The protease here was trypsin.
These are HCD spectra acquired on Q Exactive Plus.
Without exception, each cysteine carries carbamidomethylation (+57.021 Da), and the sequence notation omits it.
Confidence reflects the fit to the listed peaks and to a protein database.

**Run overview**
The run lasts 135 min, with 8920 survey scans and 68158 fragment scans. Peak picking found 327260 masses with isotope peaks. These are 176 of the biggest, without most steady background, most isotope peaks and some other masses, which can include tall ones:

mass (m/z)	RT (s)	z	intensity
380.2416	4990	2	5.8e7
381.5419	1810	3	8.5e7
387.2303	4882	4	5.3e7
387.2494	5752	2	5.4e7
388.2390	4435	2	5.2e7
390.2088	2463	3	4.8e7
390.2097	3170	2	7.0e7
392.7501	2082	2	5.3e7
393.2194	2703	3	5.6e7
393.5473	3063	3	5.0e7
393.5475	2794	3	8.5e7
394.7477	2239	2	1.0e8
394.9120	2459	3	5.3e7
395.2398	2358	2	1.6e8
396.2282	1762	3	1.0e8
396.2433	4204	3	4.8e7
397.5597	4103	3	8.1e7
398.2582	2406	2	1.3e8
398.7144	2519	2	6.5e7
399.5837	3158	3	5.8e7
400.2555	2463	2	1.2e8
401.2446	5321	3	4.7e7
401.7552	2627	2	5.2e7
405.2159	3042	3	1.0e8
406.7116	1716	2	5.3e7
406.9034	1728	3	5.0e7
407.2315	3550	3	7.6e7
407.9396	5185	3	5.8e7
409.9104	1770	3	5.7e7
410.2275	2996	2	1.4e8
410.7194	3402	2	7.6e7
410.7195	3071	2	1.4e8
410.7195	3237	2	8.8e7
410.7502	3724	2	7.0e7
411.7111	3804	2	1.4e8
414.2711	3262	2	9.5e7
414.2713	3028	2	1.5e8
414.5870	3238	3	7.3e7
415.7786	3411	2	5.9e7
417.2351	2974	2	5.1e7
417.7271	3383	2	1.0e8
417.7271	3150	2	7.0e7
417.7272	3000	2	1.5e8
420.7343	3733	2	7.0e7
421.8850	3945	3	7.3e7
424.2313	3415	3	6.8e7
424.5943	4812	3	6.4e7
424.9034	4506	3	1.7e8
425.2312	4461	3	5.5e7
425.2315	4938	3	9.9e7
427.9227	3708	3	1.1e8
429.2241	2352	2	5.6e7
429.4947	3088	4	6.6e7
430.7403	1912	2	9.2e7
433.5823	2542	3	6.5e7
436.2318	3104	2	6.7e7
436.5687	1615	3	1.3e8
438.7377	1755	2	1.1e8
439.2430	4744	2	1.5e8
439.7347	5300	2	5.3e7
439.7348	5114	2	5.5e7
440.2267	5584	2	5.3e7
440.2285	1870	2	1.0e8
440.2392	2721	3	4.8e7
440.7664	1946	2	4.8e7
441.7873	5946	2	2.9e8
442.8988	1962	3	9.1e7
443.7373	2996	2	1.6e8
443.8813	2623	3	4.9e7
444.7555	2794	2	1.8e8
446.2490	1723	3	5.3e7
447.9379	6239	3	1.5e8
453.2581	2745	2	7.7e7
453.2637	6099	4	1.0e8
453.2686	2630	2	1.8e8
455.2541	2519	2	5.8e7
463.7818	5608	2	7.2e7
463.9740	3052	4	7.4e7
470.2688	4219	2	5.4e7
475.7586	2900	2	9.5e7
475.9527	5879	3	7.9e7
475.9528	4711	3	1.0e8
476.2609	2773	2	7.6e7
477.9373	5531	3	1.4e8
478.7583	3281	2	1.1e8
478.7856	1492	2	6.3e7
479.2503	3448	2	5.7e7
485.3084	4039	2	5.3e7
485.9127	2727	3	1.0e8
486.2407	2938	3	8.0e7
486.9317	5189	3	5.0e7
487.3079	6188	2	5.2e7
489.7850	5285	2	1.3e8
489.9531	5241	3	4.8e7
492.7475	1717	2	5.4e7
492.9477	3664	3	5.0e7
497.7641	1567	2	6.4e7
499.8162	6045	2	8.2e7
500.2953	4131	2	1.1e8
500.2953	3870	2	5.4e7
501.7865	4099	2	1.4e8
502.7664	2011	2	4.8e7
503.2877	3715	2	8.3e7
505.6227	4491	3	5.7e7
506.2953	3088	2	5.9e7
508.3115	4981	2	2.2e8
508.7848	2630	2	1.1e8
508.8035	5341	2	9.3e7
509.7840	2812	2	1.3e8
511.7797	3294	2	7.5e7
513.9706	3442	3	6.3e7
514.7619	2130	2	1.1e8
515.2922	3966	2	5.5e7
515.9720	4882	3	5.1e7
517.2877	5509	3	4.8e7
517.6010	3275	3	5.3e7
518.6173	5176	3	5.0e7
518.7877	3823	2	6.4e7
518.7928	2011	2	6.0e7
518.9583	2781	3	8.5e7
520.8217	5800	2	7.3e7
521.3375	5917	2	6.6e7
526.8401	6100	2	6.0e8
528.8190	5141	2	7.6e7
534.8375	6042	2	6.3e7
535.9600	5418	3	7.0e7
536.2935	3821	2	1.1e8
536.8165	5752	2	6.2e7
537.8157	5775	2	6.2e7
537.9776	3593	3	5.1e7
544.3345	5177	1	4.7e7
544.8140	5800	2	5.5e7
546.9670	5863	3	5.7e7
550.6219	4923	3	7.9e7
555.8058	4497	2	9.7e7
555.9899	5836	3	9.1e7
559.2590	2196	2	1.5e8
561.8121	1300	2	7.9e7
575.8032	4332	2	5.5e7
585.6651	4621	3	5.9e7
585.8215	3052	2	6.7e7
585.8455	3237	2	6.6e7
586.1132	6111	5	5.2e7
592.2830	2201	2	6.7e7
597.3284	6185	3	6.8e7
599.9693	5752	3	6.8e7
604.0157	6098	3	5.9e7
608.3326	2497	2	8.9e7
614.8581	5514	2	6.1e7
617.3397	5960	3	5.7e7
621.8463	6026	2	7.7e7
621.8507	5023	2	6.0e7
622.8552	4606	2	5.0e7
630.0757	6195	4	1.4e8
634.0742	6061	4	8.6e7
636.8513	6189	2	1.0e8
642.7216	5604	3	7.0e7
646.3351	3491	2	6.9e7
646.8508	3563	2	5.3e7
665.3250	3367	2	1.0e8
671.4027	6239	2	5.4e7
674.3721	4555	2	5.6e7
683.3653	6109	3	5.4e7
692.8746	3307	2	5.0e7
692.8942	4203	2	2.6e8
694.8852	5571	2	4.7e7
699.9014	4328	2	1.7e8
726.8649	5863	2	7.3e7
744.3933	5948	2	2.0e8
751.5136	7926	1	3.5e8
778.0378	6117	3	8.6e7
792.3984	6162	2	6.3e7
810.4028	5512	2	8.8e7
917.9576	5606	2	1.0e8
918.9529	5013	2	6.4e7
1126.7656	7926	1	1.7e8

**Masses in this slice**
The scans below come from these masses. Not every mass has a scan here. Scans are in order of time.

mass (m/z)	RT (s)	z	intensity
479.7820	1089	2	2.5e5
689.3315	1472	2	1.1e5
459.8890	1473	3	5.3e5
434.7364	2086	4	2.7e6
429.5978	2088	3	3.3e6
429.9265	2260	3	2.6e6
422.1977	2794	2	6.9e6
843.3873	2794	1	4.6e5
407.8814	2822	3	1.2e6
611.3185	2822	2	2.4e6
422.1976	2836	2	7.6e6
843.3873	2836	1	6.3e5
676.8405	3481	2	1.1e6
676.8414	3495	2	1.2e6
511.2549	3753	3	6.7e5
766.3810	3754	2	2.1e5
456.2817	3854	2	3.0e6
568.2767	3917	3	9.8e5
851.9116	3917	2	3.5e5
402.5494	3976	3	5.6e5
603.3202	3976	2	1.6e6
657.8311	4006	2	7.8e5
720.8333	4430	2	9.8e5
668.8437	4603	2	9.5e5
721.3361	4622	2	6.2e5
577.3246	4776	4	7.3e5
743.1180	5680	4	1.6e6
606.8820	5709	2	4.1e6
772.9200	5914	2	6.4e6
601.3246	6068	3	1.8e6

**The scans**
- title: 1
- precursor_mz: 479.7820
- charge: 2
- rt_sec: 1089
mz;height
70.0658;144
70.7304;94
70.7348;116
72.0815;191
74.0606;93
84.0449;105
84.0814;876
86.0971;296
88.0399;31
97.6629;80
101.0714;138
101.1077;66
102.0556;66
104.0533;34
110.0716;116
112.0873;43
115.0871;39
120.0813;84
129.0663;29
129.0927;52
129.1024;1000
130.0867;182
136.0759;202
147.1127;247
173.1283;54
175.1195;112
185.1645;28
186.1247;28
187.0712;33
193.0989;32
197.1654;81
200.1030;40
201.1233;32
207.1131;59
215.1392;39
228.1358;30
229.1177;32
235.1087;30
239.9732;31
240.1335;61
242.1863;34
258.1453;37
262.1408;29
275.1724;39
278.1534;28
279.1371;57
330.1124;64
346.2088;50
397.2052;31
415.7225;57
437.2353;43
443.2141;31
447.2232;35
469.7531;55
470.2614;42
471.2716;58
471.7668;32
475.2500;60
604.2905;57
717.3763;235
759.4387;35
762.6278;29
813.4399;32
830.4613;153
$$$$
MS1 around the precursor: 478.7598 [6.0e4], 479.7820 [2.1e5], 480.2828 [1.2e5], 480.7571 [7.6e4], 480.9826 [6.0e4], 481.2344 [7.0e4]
Assignment: KLLEEAQK, probability 99%
Fragment assignments: 129.1024 -> y1-H2O; 84.0814 -> imm. K-NH3; 86.0971 -> imm. L/I; 147.1127 -> y1; 717.3763 -> y6; 130.0867 -> y1-NH3; 830.4613 -> y7; 101.0714 -> imm. Q; 84.0449 -> imm. E-H2O; 102.0556 -> imm. E; 101.1077 -> a1; 475.2500 -> y4; 471.2716 -> precursor-NH3++; 604.2905 -> y5; 346.2088 -> y3; 275.1724 -> y2; 258.1453 -> y2-NH3; 242.1863 -> b2; 813.4399 -> y7-NH3; 443.2141 -> internal-LEEA

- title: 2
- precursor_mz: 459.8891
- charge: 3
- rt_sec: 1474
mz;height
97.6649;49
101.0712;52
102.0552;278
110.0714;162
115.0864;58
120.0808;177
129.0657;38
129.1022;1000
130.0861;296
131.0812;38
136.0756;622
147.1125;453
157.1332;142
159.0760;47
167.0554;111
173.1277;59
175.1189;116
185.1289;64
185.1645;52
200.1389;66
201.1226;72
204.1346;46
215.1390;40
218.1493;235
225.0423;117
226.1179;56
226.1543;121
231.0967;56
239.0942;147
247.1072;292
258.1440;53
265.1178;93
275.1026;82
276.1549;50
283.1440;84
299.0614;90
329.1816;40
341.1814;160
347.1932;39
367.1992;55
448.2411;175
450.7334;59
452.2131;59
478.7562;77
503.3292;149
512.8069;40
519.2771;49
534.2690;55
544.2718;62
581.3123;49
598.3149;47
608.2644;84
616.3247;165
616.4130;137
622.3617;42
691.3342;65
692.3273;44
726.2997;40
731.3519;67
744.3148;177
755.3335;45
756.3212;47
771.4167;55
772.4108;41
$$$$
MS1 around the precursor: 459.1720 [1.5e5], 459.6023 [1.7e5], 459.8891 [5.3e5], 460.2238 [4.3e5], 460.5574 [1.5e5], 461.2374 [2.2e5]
Assignment: EYEPKDPATEAK, probability 99%
Fragment assignments: 129.1022 -> y1-H2O; 136.0756 -> imm. Y; 147.1125 -> y1; 130.0861 -> y1-NH3; 102.0552 -> a1; 218.1493 -> y2; 744.3148 -> b6-H2O; 448.2411 -> y4; 616.3247 -> y6; 341.1814 -> internal-PKD; 265.1178 -> a2; 275.1026 -> b2-H2O; 478.7562 -> y9++; 201.1226 -> y2-NH3; 731.3519 -> y7; 200.1389 -> y2-H2O; 534.2690 -> y10-H2O++; 519.2771 -> y5; 598.3149 -> y6-H2O; 329.1816 -> y3-H2O; 347.1932 -> y3

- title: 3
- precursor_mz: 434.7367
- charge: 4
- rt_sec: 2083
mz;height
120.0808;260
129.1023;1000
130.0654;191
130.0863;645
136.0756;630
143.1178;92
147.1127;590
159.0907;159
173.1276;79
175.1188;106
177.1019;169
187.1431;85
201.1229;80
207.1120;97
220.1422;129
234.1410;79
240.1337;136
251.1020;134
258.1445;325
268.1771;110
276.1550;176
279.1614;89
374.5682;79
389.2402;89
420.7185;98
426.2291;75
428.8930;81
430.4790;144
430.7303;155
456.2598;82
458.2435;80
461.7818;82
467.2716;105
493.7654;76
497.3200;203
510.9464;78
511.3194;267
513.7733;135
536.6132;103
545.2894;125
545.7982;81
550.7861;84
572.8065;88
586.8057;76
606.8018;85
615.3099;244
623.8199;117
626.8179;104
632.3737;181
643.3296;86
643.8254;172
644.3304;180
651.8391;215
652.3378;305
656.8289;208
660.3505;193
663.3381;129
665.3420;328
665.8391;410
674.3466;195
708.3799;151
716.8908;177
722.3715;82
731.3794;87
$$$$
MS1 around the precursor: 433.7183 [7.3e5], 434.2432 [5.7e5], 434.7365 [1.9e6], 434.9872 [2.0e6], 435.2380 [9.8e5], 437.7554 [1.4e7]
Assignment: KLYADRLEAQ[Deamidated]GTIEK, probability 40%
Fragment assignments: 129.1023 -> y1-H2O; 130.0863 -> y1-NH3; 136.0756 -> imm. Y; 147.1127 -> y1; 665.8391 -> b12-NH3++; 665.3420 -> b12-H2O++; 258.1445 -> y2-H2O; 615.3099 -> b11-NH3++; 674.3466 -> b12++; 276.1550 -> y2; 430.7303 -> precursor-NH3++++ iso1; 430.4790 -> precursor-NH3++++; 623.8199 -> b11++; 536.6132 -> y14+++; 389.2402 -> y3; 722.3715 -> b13-NH3++; 586.8057 -> b10-NH3++

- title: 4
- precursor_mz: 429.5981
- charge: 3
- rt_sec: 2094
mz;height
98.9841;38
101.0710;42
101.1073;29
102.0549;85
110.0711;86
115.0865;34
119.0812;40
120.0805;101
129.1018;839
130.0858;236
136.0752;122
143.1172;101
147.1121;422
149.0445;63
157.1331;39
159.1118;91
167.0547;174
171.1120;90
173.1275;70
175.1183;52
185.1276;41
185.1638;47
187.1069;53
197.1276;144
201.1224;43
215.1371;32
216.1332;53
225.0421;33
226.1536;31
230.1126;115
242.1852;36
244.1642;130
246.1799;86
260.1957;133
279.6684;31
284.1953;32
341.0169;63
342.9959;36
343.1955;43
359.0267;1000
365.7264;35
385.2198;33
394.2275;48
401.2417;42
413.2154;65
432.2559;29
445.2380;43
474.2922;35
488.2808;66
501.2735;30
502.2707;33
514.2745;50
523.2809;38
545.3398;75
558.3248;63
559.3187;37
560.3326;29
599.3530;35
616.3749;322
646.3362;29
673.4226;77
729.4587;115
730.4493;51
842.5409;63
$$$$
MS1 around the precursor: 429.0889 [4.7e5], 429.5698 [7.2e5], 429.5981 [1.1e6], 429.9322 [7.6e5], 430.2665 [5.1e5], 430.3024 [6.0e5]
Assignment: SKTQLIAIREK, probability 99%
Fragment assignments: 129.1018 -> y1-H2O; 147.1121 -> y1; 616.3749 -> y5; 130.0858 -> y1-NH3; 729.4587 -> y6; 102.0549 -> imm. E; 545.3398 -> y4; 842.5409 -> y7; 558.3248 -> b5; 216.1332 -> b2; 445.2380 -> b4; 343.1955 -> internal-TQL; 101.0710 -> imm. Q; 599.3530 -> y5-NH3; 279.6684 -> b5++; 101.1073 -> imm. K; 432.2559 -> y3

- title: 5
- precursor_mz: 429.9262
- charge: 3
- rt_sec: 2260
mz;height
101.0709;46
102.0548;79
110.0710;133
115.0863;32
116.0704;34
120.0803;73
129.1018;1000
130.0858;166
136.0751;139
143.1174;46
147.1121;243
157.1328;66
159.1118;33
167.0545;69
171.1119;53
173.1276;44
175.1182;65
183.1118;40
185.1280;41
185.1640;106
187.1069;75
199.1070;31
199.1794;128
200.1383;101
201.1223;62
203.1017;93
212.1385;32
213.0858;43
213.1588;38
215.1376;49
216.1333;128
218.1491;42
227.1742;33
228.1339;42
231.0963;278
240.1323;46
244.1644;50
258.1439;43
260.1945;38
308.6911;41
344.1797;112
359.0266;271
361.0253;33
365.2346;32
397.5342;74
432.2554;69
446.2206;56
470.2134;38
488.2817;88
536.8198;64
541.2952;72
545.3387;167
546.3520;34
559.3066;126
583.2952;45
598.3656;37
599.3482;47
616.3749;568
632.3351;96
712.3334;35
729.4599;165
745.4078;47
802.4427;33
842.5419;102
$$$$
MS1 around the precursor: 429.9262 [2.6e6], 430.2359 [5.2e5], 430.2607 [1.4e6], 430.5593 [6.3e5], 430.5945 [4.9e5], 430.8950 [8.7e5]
Relative to scan 4, this peptide measures about 0.98 Da heavier. The peaks in common include that scan's b2, y1, y3, y4, y5, y6 and y7. Moved by the same mass: that scan's b4 to 446.2206, b5 to 559.3066.
Assignment: SKTQ[Deamidated]LIAIREK, probability 95%
Fragment assignments: 129.1018 -> y1-H2O; 616.3749 -> y5; 147.1121 -> y1; 545.3387 -> y4; 130.0858 -> y1-NH3; 729.4599 -> y6; 216.1333 -> b2; 559.3066 -> b5; 344.1797 -> internal-TQ[Deamidated]L; 842.5419 -> y7; 102.0548 -> imm. E; 541.2952 -> b5-H2O; 432.2554 -> y3; 536.8198 -> y9++; 446.2206 -> b4; 599.3482 -> y5-NH3; 258.1439 -> y2-H2O; 308.6911 -> y5++; 598.3656 -> y5-H2O; 365.2346 -> y6++; 199.1070 -> b2-NH3

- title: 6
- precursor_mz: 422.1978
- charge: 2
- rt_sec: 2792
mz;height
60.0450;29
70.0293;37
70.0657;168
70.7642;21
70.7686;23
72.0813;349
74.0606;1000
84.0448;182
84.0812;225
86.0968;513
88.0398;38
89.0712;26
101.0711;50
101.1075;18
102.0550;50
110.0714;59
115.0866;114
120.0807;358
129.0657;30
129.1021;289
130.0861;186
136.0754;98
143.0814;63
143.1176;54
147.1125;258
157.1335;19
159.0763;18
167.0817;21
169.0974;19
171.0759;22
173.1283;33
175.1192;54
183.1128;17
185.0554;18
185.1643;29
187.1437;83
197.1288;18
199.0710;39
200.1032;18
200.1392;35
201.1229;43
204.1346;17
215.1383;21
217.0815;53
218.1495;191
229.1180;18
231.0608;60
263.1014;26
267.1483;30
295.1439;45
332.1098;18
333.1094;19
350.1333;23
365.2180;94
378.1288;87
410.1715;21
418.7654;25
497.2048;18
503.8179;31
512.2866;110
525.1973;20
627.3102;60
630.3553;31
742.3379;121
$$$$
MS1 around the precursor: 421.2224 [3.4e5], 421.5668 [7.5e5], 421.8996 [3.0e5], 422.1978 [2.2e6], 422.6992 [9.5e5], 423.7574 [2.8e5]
Assignment: TDDFFAK, probability 99%
Fragment assignments: 74.0606 -> a1; 120.0807 -> imm. F; 129.1021 -> y1-H2O; 147.1125 -> y1; 84.0812 -> imm. K-NH3; 218.1495 -> y2; 130.0861 -> y1-NH3; 742.3379 -> y6; 512.2866 -> y4; 365.2180 -> y3; 378.1288 -> internal-DDF; 231.0608 -> internal-DD; 627.3102 -> y5; 217.0815 -> b2; 295.1439 -> internal-FF; 201.1229 -> y2-NH3; 199.0710 -> b2-H2O; 88.0398 -> imm. D; 200.1392 -> y2-H2O; 267.1483 -> internal-FF-CO; 263.1014 -> internal-DF; 410.1715 -> internal-DFF; 525.1973 -> internal-DDFF; 332.1098 -> b3; 101.1075 -> imm. K

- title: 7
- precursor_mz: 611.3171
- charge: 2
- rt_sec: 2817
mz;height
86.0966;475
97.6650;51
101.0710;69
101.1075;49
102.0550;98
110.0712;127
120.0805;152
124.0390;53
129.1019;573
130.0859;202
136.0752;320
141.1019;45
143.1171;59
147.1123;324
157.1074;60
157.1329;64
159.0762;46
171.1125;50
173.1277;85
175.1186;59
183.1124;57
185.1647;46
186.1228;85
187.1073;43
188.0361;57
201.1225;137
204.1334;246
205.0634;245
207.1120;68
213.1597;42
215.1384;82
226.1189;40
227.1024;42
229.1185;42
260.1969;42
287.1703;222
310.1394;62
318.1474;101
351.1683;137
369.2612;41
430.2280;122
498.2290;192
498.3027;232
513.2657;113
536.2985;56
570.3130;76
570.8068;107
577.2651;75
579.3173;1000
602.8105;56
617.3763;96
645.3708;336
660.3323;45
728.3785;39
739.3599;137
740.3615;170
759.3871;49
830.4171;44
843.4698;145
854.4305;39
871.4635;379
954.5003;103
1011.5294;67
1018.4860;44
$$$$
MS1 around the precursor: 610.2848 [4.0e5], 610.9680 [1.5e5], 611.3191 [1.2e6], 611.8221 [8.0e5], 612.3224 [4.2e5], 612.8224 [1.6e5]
Assignment: RIVEFPEM[Oxidation]GK, probability 99%
Fragment assignments: 579.3173 -> precursor-CH4SO++; 129.1019 -> y1-H2O; 86.0966 -> imm. L/I; 871.4635 -> b7; 645.3708 -> b5; 147.1123 -> y1; 204.1334 -> y2; 498.3027 -> b4; 287.1703 -> y3-CH4SO; 130.0859 -> y1-NH3; 120.0805 -> imm. F; 843.4698 -> a7; 351.1683 -> y3; 513.2657 -> y5-CH4SO; 954.5003 -> b8-CH4SO; 102.0550 -> imm. E; 617.3763 -> a5; 186.1228 -> y2-H2O; 577.2651 -> y5; 602.8105 -> precursor-NH3++; 101.1075 -> imm. K; 660.3323 -> y6-CH4SO; 187.1073 -> y2-NH3; 369.2612 -> b3; 854.4305 -> b7-NH3

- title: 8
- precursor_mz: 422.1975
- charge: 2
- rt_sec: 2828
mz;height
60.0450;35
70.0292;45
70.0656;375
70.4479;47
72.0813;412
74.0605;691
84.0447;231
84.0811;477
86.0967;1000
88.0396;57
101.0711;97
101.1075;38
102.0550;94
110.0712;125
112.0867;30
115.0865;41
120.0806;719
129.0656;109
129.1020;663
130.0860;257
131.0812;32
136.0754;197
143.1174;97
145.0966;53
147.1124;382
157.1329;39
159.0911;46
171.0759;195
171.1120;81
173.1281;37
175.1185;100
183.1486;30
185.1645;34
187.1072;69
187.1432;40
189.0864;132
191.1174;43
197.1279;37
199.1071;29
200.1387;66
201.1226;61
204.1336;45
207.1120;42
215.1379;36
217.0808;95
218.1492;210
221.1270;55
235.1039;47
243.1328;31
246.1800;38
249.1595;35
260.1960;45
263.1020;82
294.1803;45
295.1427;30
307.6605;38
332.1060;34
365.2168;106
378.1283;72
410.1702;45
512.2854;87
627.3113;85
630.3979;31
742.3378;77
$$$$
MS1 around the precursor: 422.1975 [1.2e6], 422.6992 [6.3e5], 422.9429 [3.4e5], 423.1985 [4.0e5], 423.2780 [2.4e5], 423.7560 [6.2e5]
Same precursor as scan 6. The peaks in common include that scan's b2, b3, y1, y2, y3, y4, y5 and y6.
Assignment: TDDFFAK, probability 99%
Fragment assignments: 120.0806 -> imm. F; 74.0605 -> a1; 129.1020 -> y1-H2O; 84.0811 -> imm. K-NH3; 147.1124 -> y1; 130.0860 -> y1-NH3; 218.1492 -> y2; 189.0864 -> a2; 365.2168 -> y3; 217.0808 -> b2; 512.2854 -> y4; 627.3113 -> y5; 742.3378 -> y6; 378.1283 -> internal-DDF; 200.1387 -> y2-H2O; 201.1226 -> y2-NH3; 88.0396 -> imm. D; 410.1702 -> internal-DFF; 101.1075 -> imm. K; 332.1060 -> b3

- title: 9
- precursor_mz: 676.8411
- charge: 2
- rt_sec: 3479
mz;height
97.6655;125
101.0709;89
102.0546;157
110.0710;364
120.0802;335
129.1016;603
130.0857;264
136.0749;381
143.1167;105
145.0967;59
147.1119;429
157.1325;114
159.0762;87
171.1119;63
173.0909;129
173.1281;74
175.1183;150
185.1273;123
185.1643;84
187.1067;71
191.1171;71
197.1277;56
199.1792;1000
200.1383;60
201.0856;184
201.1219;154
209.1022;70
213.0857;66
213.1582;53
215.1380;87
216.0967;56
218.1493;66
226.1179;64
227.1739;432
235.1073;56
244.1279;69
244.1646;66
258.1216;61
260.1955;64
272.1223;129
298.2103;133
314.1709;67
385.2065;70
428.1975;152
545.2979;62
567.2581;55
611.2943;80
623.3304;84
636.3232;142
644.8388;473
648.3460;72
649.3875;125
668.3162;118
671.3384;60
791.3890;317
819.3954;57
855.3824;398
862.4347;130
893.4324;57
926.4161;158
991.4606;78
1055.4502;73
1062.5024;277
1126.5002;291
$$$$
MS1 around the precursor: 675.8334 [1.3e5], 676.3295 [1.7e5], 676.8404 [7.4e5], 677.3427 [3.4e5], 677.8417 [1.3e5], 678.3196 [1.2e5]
Assignment: IIAEAPM[Oxidation]SETFK, probability 99%
Fragment assignments: 199.1792 -> a2; 129.1016 -> y1-H2O; 644.8388 -> precursor-CH4SO++; 227.1739 -> b2; 147.1119 -> y1; 855.3824 -> y7; 120.0802 -> imm. F; 791.3890 -> y7-CH4SO; 1126.5002 -> y10; 1062.5024 -> y10-CH4SO; 130.0857 -> y1-NH3; 926.4161 -> y8; 102.0546 -> imm. E; 428.1975 -> y7++; 298.2103 -> b3; 272.1223 -> internal-AEA; 668.3162 -> precursor-NH3++; 611.2943 -> y5; 991.4606 -> y9-CH4SO; 1055.4502 -> y9; 385.2065 -> internal-IAEA; 314.1709 -> internal-IAE

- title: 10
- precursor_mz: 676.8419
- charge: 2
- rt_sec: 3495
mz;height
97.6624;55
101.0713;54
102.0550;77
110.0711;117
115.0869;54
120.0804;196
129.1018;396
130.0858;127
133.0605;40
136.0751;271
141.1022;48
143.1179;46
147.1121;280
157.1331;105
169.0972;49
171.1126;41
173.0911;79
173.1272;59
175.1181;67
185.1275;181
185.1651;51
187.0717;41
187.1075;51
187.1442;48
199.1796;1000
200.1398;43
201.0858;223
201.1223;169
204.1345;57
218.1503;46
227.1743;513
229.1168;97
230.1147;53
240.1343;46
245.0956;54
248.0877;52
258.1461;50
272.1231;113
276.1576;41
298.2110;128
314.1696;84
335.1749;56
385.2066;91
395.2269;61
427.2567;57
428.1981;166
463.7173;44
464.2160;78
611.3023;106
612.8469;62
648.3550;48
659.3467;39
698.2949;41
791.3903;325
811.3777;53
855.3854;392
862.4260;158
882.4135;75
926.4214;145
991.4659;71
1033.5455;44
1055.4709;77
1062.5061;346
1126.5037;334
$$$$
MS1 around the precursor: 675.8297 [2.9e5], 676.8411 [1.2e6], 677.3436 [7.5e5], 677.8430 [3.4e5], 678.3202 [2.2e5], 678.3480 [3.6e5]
Same precursor as scan 9 and at about the same time. The peaks in common include scan 9's b3, y1, y5, y7, y7++, y8, y9 and y10.
Assignment: IIAEAPM[Oxidation]SETFK, probability 99%
Fragment assignments: 199.1796 -> a2; 227.1743 -> b2; 129.1018 -> y1-H2O; 855.3854 -> y7; 1062.5061 -> y10-CH4SO; 1126.5037 -> y10; 791.3903 -> y7-CH4SO; 147.1121 -> y1; 201.0858 -> internal-AE; 120.0804 -> imm. F; 185.1275 -> internal-IA; 428.1981 -> y7++; 862.4260 -> y8-CH4SO; 926.4214 -> y8; 298.2110 -> b3; 130.0858 -> y1-NH3; 272.1231 -> internal-AEA; 611.3023 -> y5; 157.1331 -> internal-IA-CO; 385.2066 -> internal-IAEA; 314.1696 -> internal-IAE; 173.0911 -> internal-AE-CO; 1055.4709 -> y9; 102.0550 -> imm. E; 991.4659 -> y9-CH4SO; 395.2269 -> y3; 427.2567 -> b4; 245.0956 -> internal-PM[Oxidation]; 169.0972 -> internal-AP; 141.1022 -> internal-AP-CO; 463.7173 -> y8++

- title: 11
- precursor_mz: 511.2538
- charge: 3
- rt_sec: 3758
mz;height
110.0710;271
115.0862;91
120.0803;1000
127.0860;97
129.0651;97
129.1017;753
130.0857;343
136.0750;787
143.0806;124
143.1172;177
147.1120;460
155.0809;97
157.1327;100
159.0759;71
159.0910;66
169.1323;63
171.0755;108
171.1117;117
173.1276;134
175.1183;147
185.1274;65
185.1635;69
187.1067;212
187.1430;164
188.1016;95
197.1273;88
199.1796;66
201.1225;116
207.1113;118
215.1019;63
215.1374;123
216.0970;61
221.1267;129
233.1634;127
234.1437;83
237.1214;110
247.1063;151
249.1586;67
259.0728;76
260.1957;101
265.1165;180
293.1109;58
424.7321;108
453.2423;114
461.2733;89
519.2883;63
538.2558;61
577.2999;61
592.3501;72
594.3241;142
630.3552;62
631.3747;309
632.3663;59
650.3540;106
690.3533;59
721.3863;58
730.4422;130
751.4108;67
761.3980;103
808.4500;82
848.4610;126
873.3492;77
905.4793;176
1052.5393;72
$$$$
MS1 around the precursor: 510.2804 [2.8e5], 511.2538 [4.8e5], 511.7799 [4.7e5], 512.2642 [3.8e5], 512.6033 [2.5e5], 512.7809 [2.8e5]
Assignment: NTYTFGPTFRAEK, probability 95%
Fragment assignments: 120.0803 -> imm. F; 136.0750 -> imm. Y; 129.1017 -> y1-H2O; 147.1120 -> y1; 130.0857 -> y1-NH3; 905.4793 -> y8; 848.4610 -> y7; 453.2423 -> y8++; 424.7321 -> y7++; 650.3540 -> y5; 188.1016 -> a2; 1052.5393 -> y9; 751.4108 -> y6; 577.2999 -> y10++; 216.0970 -> b2

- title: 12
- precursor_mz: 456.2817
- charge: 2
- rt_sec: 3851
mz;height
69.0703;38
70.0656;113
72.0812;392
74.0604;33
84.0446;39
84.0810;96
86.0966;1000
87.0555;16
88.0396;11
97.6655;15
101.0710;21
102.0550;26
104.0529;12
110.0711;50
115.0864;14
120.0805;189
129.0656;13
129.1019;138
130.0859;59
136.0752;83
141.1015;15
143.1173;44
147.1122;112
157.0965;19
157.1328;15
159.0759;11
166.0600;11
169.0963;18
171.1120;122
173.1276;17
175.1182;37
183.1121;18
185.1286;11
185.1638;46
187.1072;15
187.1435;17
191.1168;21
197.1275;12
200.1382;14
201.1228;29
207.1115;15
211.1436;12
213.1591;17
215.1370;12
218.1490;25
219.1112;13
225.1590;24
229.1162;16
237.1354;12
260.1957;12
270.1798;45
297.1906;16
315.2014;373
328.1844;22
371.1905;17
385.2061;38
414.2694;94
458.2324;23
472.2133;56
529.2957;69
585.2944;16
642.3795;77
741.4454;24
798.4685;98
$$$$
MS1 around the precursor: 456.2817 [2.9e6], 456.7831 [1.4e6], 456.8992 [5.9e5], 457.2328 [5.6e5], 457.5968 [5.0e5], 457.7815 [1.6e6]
Assignment: IGVIDVPAK, probability 99%
Fragment assignments: 86.0966 -> imm. L/I; 72.0812 -> imm. V; 315.2014 -> y3; 129.1019 -> y1-H2O; 171.1120 -> b2; 70.0656 -> imm. P; 147.1122 -> y1; 798.4685 -> y8; 84.0810 -> imm. K-NH3; 414.2694 -> y4; 642.3795 -> y6; 529.2957 -> y5; 130.0859 -> y1-NH3; 185.1638 -> internal-VI-CO; 270.1798 -> b3; 143.1173 -> a2; 385.2061 -> internal-GVID; 201.1228 -> y2-NH3; 218.1490 -> y2; 741.4454 -> y7; 328.1844 -> internal-VID; 157.0965 -> internal-GV; 169.0963 -> internal-PA; 213.1591 -> internal-VI; 297.1906 -> y3-H2O; 229.1162 -> internal-ID; 141.1015 -> internal-PA-CO; 200.1382 -> y2-H2O; 197.1275 -> internal-VP; 88.0396 -> imm. D

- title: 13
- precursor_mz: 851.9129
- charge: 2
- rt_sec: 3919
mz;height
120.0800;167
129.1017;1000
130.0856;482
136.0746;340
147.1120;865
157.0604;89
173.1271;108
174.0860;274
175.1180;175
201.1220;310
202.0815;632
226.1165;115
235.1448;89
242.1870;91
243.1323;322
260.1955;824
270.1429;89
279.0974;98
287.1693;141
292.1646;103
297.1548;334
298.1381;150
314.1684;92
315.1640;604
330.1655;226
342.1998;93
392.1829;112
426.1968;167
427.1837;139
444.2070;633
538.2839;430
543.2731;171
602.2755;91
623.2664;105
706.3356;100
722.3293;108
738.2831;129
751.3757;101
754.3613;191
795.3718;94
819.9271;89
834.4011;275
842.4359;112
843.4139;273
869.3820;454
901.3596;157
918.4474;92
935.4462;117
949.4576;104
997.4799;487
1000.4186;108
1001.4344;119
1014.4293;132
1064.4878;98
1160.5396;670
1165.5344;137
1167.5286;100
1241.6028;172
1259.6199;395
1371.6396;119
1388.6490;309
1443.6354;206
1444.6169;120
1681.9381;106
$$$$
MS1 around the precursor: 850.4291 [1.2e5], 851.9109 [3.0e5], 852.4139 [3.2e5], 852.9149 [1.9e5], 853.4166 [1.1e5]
Assignment: NSLEVYKDTDYDLK, probability 99%
Fragment assignments: 129.1017 -> y1-H2O; 147.1120 -> y1; 260.1955 -> y2; 1160.5396 -> y9; 444.2070 -> b4; 202.0815 -> b2; 315.1640 -> b3; 997.4799 -> y8; 130.0856 -> y1-NH3; 869.3820 -> y7; 538.2839 -> y4; 1259.6199 -> y10; 136.0746 -> imm. Y; 297.1548 -> b3-H2O; 243.1323 -> internal-LE; 201.1220 -> internal-SL; 1388.6490 -> y11; 174.0860 -> a2; 330.1655 -> internal-SLE; 1443.6354 -> b12; 754.3613 -> y6; 1241.6028 -> y10-H2O; 543.2731 -> b5; 426.1968 -> b4-H2O; 298.1381 -> b3-NH3; 287.1693 -> a3; 427.1837 -> b4-NH3; 1165.5344 -> b10; 1371.6396 -> y11-NH3; 173.1271 -> internal-SL-CO; 949.4576 -> b8; 292.1646 -> internal-YK; 751.3757 -> y12++; 706.3356 -> b6; 279.0974 -> internal-DY; 342.1998 -> internal-LEV; 242.1870 -> y2-H2O

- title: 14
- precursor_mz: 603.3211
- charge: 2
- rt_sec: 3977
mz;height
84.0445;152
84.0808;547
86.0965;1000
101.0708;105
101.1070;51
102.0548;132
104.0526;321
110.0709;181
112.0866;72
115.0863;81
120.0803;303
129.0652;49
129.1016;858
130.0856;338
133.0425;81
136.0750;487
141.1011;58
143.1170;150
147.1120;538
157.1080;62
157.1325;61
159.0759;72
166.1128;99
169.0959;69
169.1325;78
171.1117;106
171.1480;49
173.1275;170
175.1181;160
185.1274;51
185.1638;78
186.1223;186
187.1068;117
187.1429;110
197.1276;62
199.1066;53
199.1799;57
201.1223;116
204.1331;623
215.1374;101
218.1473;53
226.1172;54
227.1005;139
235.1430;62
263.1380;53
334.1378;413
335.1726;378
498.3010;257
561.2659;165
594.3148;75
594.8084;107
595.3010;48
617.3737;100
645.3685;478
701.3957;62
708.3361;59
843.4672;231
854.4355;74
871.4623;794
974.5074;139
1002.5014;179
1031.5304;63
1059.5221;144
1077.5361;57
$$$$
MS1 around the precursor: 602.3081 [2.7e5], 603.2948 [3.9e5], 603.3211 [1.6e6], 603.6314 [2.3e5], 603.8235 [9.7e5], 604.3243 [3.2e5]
Compared with scan 7, this peptide measures about 15.99 Da lighter. Shared peaks include scan 7's b4, b5, b7, y1 and y2. Shifted by that mass: that scan's y3 to 335.1726, y5 to 561.2659.
Assignment: RIVEFPEMGK, probability 99%
Fragment assignments: 86.0965 -> imm. L/I; 129.1016 -> y1-H2O; 871.4623 -> b7; 204.1331 -> y2; 84.0808 -> imm. K-NH3; 147.1120 -> y1; 645.3685 -> b5; 335.1726 -> y3; 130.0856 -> y1-NH3; 104.0526 -> imm. M; 120.0803 -> imm. F; 498.3010 -> b4; 843.4672 -> a7; 186.1223 -> y2-H2O; 1002.5014 -> b8; 561.2659 -> y5; 84.0445 -> imm. E-H2O; 1059.5221 -> b9; 974.5074 -> a8; 227.1005 -> internal-PE; 102.0548 -> imm. E; 187.1068 -> y2-NH3; 594.8084 -> precursor-NH3++; 617.3737 -> a5; 594.3148 -> precursor-H2O++; 854.4355 -> b7-NH3; 112.0866 -> imm. R-NH3; 1031.5304 -> a9; 708.3361 -> y6; 199.1066 -> internal-PE-CO; 101.1070 -> imm. K

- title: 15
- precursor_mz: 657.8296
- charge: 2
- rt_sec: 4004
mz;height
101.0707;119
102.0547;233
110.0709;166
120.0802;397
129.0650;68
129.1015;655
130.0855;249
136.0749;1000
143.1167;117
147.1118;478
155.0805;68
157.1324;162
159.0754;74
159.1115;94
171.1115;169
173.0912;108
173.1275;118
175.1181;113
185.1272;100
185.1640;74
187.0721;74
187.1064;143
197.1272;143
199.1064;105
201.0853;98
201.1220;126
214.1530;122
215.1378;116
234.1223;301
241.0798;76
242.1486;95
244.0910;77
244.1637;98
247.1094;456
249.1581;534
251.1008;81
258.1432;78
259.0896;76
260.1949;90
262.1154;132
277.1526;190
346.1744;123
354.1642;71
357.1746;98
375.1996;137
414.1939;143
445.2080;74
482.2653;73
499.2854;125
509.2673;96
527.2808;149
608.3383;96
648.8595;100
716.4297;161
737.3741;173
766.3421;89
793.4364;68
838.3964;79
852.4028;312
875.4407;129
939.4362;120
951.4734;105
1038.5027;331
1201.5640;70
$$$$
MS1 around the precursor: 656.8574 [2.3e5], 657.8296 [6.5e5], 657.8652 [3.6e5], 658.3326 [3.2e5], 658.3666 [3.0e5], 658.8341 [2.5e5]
Assignment: IYSVN[Deamidated]EGQYLK, probability 99%
Fragment assignments: 136.0749 -> imm. Y; 129.1015 -> y1-H2O; 249.1581 -> a2; 147.1118 -> y1; 1038.5027 -> y9; 852.4028 -> y7; 130.0855 -> y1-NH3; 102.0547 -> imm. E; 277.1526 -> b2; 737.3741 -> y6; 346.1744 -> b3-H2O; 101.0707 -> imm. Q; 951.4734 -> y8; 608.3383 -> y5; 260.1949 -> y2; 1201.5640 -> y10

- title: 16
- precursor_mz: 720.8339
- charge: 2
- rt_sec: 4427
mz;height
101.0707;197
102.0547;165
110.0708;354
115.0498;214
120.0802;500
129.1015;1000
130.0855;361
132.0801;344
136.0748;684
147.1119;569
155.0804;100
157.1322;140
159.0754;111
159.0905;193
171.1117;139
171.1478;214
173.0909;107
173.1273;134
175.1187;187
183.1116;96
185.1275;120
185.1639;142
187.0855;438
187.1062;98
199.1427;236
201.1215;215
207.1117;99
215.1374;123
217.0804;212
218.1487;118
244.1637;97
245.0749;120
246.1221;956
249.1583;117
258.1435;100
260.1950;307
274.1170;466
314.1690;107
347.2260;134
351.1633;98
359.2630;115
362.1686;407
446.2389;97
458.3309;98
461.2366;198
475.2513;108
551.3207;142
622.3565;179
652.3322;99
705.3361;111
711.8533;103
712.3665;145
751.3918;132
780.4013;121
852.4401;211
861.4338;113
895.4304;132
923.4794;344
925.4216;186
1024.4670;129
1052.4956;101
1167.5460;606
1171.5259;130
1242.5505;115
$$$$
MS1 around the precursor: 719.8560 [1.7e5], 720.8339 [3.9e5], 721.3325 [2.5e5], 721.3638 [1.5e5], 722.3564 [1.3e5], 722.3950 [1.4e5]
Assignment: SWDEATEAGFTVK, probability 99%
Fragment assignments: 129.1015 -> y1-H2O; 246.1221 -> a2; 1167.5460 -> y11; 147.1119 -> y1; 120.0802 -> imm. F; 274.1170 -> b2; 130.0855 -> y1-NH3; 923.4794 -> y9; 852.4401 -> y8; 159.0905 -> imm. W; 622.3565 -> y6; 102.0547 -> imm. E; 551.3207 -> y5; 347.2260 -> y3; 751.3918 -> y7

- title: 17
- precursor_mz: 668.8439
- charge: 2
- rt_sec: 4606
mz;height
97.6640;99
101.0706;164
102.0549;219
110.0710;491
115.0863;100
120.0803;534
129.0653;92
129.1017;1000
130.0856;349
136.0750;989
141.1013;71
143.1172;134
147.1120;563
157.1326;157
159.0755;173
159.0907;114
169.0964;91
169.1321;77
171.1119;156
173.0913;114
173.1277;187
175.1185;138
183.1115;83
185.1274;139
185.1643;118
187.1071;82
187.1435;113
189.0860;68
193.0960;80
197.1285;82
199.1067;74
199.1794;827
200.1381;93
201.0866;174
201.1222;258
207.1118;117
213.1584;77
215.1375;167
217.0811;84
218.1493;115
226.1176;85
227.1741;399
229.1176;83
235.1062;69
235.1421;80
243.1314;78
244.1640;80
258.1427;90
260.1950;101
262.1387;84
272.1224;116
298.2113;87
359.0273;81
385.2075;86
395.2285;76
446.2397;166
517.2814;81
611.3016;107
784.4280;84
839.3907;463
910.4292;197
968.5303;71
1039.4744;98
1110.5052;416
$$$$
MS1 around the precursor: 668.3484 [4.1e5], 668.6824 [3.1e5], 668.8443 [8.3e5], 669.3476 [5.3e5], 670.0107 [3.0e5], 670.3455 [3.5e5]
Relative to scan 9, this peptide measures about 15.99 Da lighter. Shared peaks include scan 9's b2, b3, y1 and y5. Shifted by that mass: scan 9's y7 to 839.3907, y8 to 910.4292, y9 to 1039.4744, y10 to 1110.5052.
Assignment: IIAEAPMSETFK, probability 99%
Fragment assignments: 129.1017 -> y1-H2O; 199.1794 -> a2; 147.1120 -> y1; 120.0803 -> imm. F; 839.3907 -> y7; 1110.5052 -> y10; 227.1741 -> b2; 130.0856 -> y1-NH3; 102.0549 -> imm. E; 910.4292 -> y8; 272.1224 -> internal-AEA; 611.3016 -> y5; 1039.4744 -> y9; 298.2113 -> b3; 385.2075 -> internal-IAEA; 395.2285 -> y3

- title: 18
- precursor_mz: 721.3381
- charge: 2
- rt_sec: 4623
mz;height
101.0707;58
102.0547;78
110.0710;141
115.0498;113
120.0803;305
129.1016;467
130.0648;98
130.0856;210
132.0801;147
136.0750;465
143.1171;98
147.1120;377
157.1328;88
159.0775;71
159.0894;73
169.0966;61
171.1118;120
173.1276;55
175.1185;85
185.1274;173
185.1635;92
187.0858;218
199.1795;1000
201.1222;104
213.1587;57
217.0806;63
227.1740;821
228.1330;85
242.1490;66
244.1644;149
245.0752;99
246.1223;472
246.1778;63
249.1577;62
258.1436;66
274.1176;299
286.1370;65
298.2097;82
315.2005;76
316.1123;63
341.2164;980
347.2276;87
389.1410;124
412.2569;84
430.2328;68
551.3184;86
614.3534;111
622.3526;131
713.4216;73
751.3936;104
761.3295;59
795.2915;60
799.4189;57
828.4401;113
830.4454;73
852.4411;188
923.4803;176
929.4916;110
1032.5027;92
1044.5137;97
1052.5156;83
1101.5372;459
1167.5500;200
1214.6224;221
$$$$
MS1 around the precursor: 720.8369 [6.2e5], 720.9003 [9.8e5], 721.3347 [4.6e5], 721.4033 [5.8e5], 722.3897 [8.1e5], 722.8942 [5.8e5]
Assignment: SWDEATEAGFTVK with an M+1 precursor, probability 99%
Fragment assignments: 246.1223 -> a2; 129.1016 -> y1-H2O; 147.1120 -> y1; 120.0803 -> imm. F; 274.1176 -> b2; 130.0856 -> y1-NH3; 1167.5500 -> y11; 852.4411 -> y8; 923.4803 -> y9; 622.3526 -> y6; 389.1410 -> b3; 751.3936 -> y7; 347.2276 -> y3; 551.3184 -> y5; 1052.5156 -> y10; 102.0547 -> imm. E; 159.0894 -> imm. W; 316.1123 -> internal-DEA; 246.1778 -> y2

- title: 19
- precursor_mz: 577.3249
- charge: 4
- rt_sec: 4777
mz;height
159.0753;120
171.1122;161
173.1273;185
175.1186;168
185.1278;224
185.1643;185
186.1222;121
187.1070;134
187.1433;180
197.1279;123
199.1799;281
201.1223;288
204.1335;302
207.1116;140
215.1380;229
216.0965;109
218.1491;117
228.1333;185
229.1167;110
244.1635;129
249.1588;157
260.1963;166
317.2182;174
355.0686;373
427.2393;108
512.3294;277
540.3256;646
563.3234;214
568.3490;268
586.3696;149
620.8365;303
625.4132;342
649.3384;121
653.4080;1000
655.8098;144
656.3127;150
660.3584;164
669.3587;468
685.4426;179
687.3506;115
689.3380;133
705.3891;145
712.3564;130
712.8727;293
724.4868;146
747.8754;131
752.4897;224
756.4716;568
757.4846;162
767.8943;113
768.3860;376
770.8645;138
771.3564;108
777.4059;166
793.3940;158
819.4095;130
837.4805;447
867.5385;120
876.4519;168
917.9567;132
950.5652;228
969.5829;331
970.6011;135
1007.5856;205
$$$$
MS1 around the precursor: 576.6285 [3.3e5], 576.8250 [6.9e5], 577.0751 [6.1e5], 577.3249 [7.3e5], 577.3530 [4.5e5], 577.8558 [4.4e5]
Assignment: RVGGGLLVQSPDEHRLTASALK with an M+2 precursor, probability 85%; RVGGGLLVQ[Deamidated]SPDEHRLTASALK with an M+1 precursor, probability 5%
Fragment assignments (first sequence): 653.4080 -> b7; 540.3256 -> b6; 669.3587 -> y12++; 768.3860 -> y14-NH3++; 625.4132 -> a7; 620.8365 -> y11++; 712.8727 -> y13++; 201.1223 -> y4-NH3++; 512.3294 -> a6; 752.4897 -> b8; 563.3234 -> y10++; 228.1333 -> internal-GGL; 260.1963 -> y2; 660.3584 -> y12-H2O++; 767.8943 -> y14-H2O++; 427.2393 -> b5

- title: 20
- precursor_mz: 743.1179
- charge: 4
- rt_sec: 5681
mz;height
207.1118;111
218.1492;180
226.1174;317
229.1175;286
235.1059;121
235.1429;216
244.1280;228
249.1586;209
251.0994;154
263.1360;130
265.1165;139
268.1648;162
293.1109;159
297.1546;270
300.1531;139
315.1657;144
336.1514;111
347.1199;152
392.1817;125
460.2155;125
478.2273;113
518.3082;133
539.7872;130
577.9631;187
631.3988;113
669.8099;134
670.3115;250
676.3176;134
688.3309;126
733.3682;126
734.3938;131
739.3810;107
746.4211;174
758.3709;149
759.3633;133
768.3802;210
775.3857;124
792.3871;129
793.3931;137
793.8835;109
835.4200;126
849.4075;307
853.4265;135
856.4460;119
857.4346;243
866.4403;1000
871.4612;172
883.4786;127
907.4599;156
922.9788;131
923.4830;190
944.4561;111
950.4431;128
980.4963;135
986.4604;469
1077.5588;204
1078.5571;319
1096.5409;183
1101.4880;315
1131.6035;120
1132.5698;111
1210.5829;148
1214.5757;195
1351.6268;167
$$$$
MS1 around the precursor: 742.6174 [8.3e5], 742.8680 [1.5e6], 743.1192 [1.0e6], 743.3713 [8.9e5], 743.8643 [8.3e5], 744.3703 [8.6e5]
Assignment: AATAYVEASGSDIPVALHLDHGPNYAEAK with an M+2 precursor, probability 99%
Fragment assignments: 866.4403 -> y16++; 986.4604 -> y9; 226.1174 -> b3-H2O; 1101.4880 -> y10; 849.4075 -> y8; 229.1175 -> internal-VE; 297.1546 -> b4-H2O; 857.4346 -> y16-H2O++; 244.1280 -> b3; 235.1429 -> internal-YV-CO; 768.3802 -> y14++; 1214.5757 -> y11; 923.4830 -> y17++ iso1; 577.9631 -> y16+++; 218.1492 -> y2; 1351.6268 -> y12; 268.1648 -> internal-PVA; 347.1199 -> internal-SGSD; 758.3709 -> b23+++; 315.1657 -> b4; 300.1531 -> internal-VEA; 793.3931 -> y7 iso1; 980.4963 -> y18++; 676.3176 -> y12++; 518.3082 -> internal-PVALH; 759.3633 -> b8-H2O; 922.9788 -> y17++; 263.1360 -> internal-YV; 792.3871 -> y7; 688.3309 -> b7-H2O; 460.2155 -> b5-H2O; 392.1817 -> internal-YVE; 235.1059 -> internal-AY; 478.2273 -> b5; 207.1118 -> internal-AY-CO; 336.1514 -> internal-TAY

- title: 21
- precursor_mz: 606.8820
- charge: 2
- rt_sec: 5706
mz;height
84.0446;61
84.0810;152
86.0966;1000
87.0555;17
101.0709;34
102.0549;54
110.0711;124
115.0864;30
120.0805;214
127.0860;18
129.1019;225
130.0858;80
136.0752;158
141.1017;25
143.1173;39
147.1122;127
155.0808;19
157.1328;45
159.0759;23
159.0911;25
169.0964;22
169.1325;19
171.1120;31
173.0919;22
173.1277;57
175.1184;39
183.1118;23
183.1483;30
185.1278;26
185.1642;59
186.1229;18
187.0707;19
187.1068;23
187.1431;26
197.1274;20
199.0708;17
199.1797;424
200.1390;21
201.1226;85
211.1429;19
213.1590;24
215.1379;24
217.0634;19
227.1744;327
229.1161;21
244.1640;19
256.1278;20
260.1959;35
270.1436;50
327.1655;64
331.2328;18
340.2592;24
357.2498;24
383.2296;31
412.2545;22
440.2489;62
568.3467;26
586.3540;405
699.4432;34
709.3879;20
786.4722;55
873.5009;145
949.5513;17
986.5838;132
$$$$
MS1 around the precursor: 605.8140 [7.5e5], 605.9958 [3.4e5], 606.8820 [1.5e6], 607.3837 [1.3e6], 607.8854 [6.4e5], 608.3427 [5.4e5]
Assignment: ILLSSIPGTAIK, probability 99%
Fragment assignments: 86.0966 -> imm. L/I; 199.1797 -> a2; 586.3540 -> y6; 227.1744 -> b2; 129.1019 -> y1-H2O; 84.0810 -> imm. K-NH3; 873.5009 -> y9; 986.5838 -> y10; 147.1122 -> y1; 201.1226 -> internal-LS; 130.0858 -> y1-NH3; 327.1655 -> internal-PGTA; 440.2489 -> internal-PGTAI; 173.1277 -> internal-LS-CO; 786.4722 -> y8; 157.1328 -> internal-AI-CO; 260.1959 -> y2; 699.4432 -> y7; 183.1483 -> internal-IP-CO; 568.3467 -> y6-H2O; 185.1278 -> internal-AI; 340.2592 -> b3; 159.0759 -> internal-GT; 183.1118 -> internal-LS-H2O; 173.0919 -> internal-TA; 256.1278 -> internal-PGT; 155.0808 -> internal-PG; 211.1429 -> internal-IP; 331.2328 -> y3; 127.0860 -> internal-PG-CO

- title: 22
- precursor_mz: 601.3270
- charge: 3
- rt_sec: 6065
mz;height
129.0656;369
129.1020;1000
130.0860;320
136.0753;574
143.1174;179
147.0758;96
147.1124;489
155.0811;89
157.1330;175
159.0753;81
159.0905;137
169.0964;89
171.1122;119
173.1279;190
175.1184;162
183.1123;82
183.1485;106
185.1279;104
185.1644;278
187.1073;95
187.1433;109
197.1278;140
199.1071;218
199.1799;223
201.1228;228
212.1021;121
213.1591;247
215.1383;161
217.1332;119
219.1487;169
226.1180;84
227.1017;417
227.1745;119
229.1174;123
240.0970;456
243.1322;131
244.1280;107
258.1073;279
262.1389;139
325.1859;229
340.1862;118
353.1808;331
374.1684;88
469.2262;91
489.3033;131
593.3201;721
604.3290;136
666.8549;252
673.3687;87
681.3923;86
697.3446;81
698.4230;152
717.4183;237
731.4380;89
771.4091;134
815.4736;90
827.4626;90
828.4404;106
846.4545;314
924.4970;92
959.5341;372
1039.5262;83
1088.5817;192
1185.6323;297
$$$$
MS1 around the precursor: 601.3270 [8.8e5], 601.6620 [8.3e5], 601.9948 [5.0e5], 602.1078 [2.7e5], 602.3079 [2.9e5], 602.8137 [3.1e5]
Assignment: EQIVFPEIEIDKVDK, probability 99%
Fragment assignments: 129.1020 -> y1-H2O; 593.3201 -> y10++; 147.1124 -> y1; 240.0970 -> b2-H2O; 959.5341 -> y8; 353.1808 -> b3-H2O; 130.0860 -> y1-NH3; 846.4545 -> y7; 1185.6323 -> y10; 258.1073 -> b2; 666.8549 -> y11++; 717.4183 -> y6; 1088.5817 -> y9; 262.1389 -> y2; 604.3290 -> y5; 489.3033 -> y4; 340.1862 -> internal-PEI; 244.1280 -> y2-H2O; 469.2262 -> internal-PEIE; 374.1684 -> internal-FPE

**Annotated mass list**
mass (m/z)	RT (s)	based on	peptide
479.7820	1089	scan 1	KLLEEAQK
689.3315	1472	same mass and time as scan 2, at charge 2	EYEPKDPATEAK
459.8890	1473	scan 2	EYEPKDPATEAK
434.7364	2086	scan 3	KLYADRLEAQ[Deamidated]GTIEK (only a guess)
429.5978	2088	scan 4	SKTQLIAIREK
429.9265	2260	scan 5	SKTQ[Deamidated]LIAIREK
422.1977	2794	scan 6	TDDFFAK
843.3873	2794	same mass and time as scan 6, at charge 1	TDDFFAK
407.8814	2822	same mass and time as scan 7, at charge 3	RIVEFPEM[Oxidation]GK
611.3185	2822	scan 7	RIVEFPEM[Oxidation]GK
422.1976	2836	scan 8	TDDFFAK
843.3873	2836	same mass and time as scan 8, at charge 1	TDDFFAK
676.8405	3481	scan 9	IIAEAPM[Oxidation]SETFK
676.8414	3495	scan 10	IIAEAPM[Oxidation]SETFK
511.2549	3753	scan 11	NTYTFGPTFRAEK
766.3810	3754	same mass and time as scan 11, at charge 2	NTYTFGPTFRAEK
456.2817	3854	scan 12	IGVIDVPAK
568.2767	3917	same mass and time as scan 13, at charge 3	NSLEVYKDTDYDLK
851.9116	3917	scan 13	NSLEVYKDTDYDLK
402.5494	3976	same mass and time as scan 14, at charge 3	RIVEFPEMGK
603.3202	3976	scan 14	RIVEFPEMGK
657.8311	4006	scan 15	IYSVN[Deamidated]EGQYLK
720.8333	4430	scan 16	SWDEATEAGFTVK
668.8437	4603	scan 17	IIAEAPMSETFK
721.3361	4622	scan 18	SWDEATEAGFTVK with an M+1 precursor
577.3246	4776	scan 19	RVGGGLLVQSPDEHRLTASALK with an M+2 precursor
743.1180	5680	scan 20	AATAYVEASGSDIPVALHLDHGPNYAEAK with an M+2 precursor
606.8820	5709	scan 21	ILLSSIPGTAIK
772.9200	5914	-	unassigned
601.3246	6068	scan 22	EQIVFPEIEIDKVDK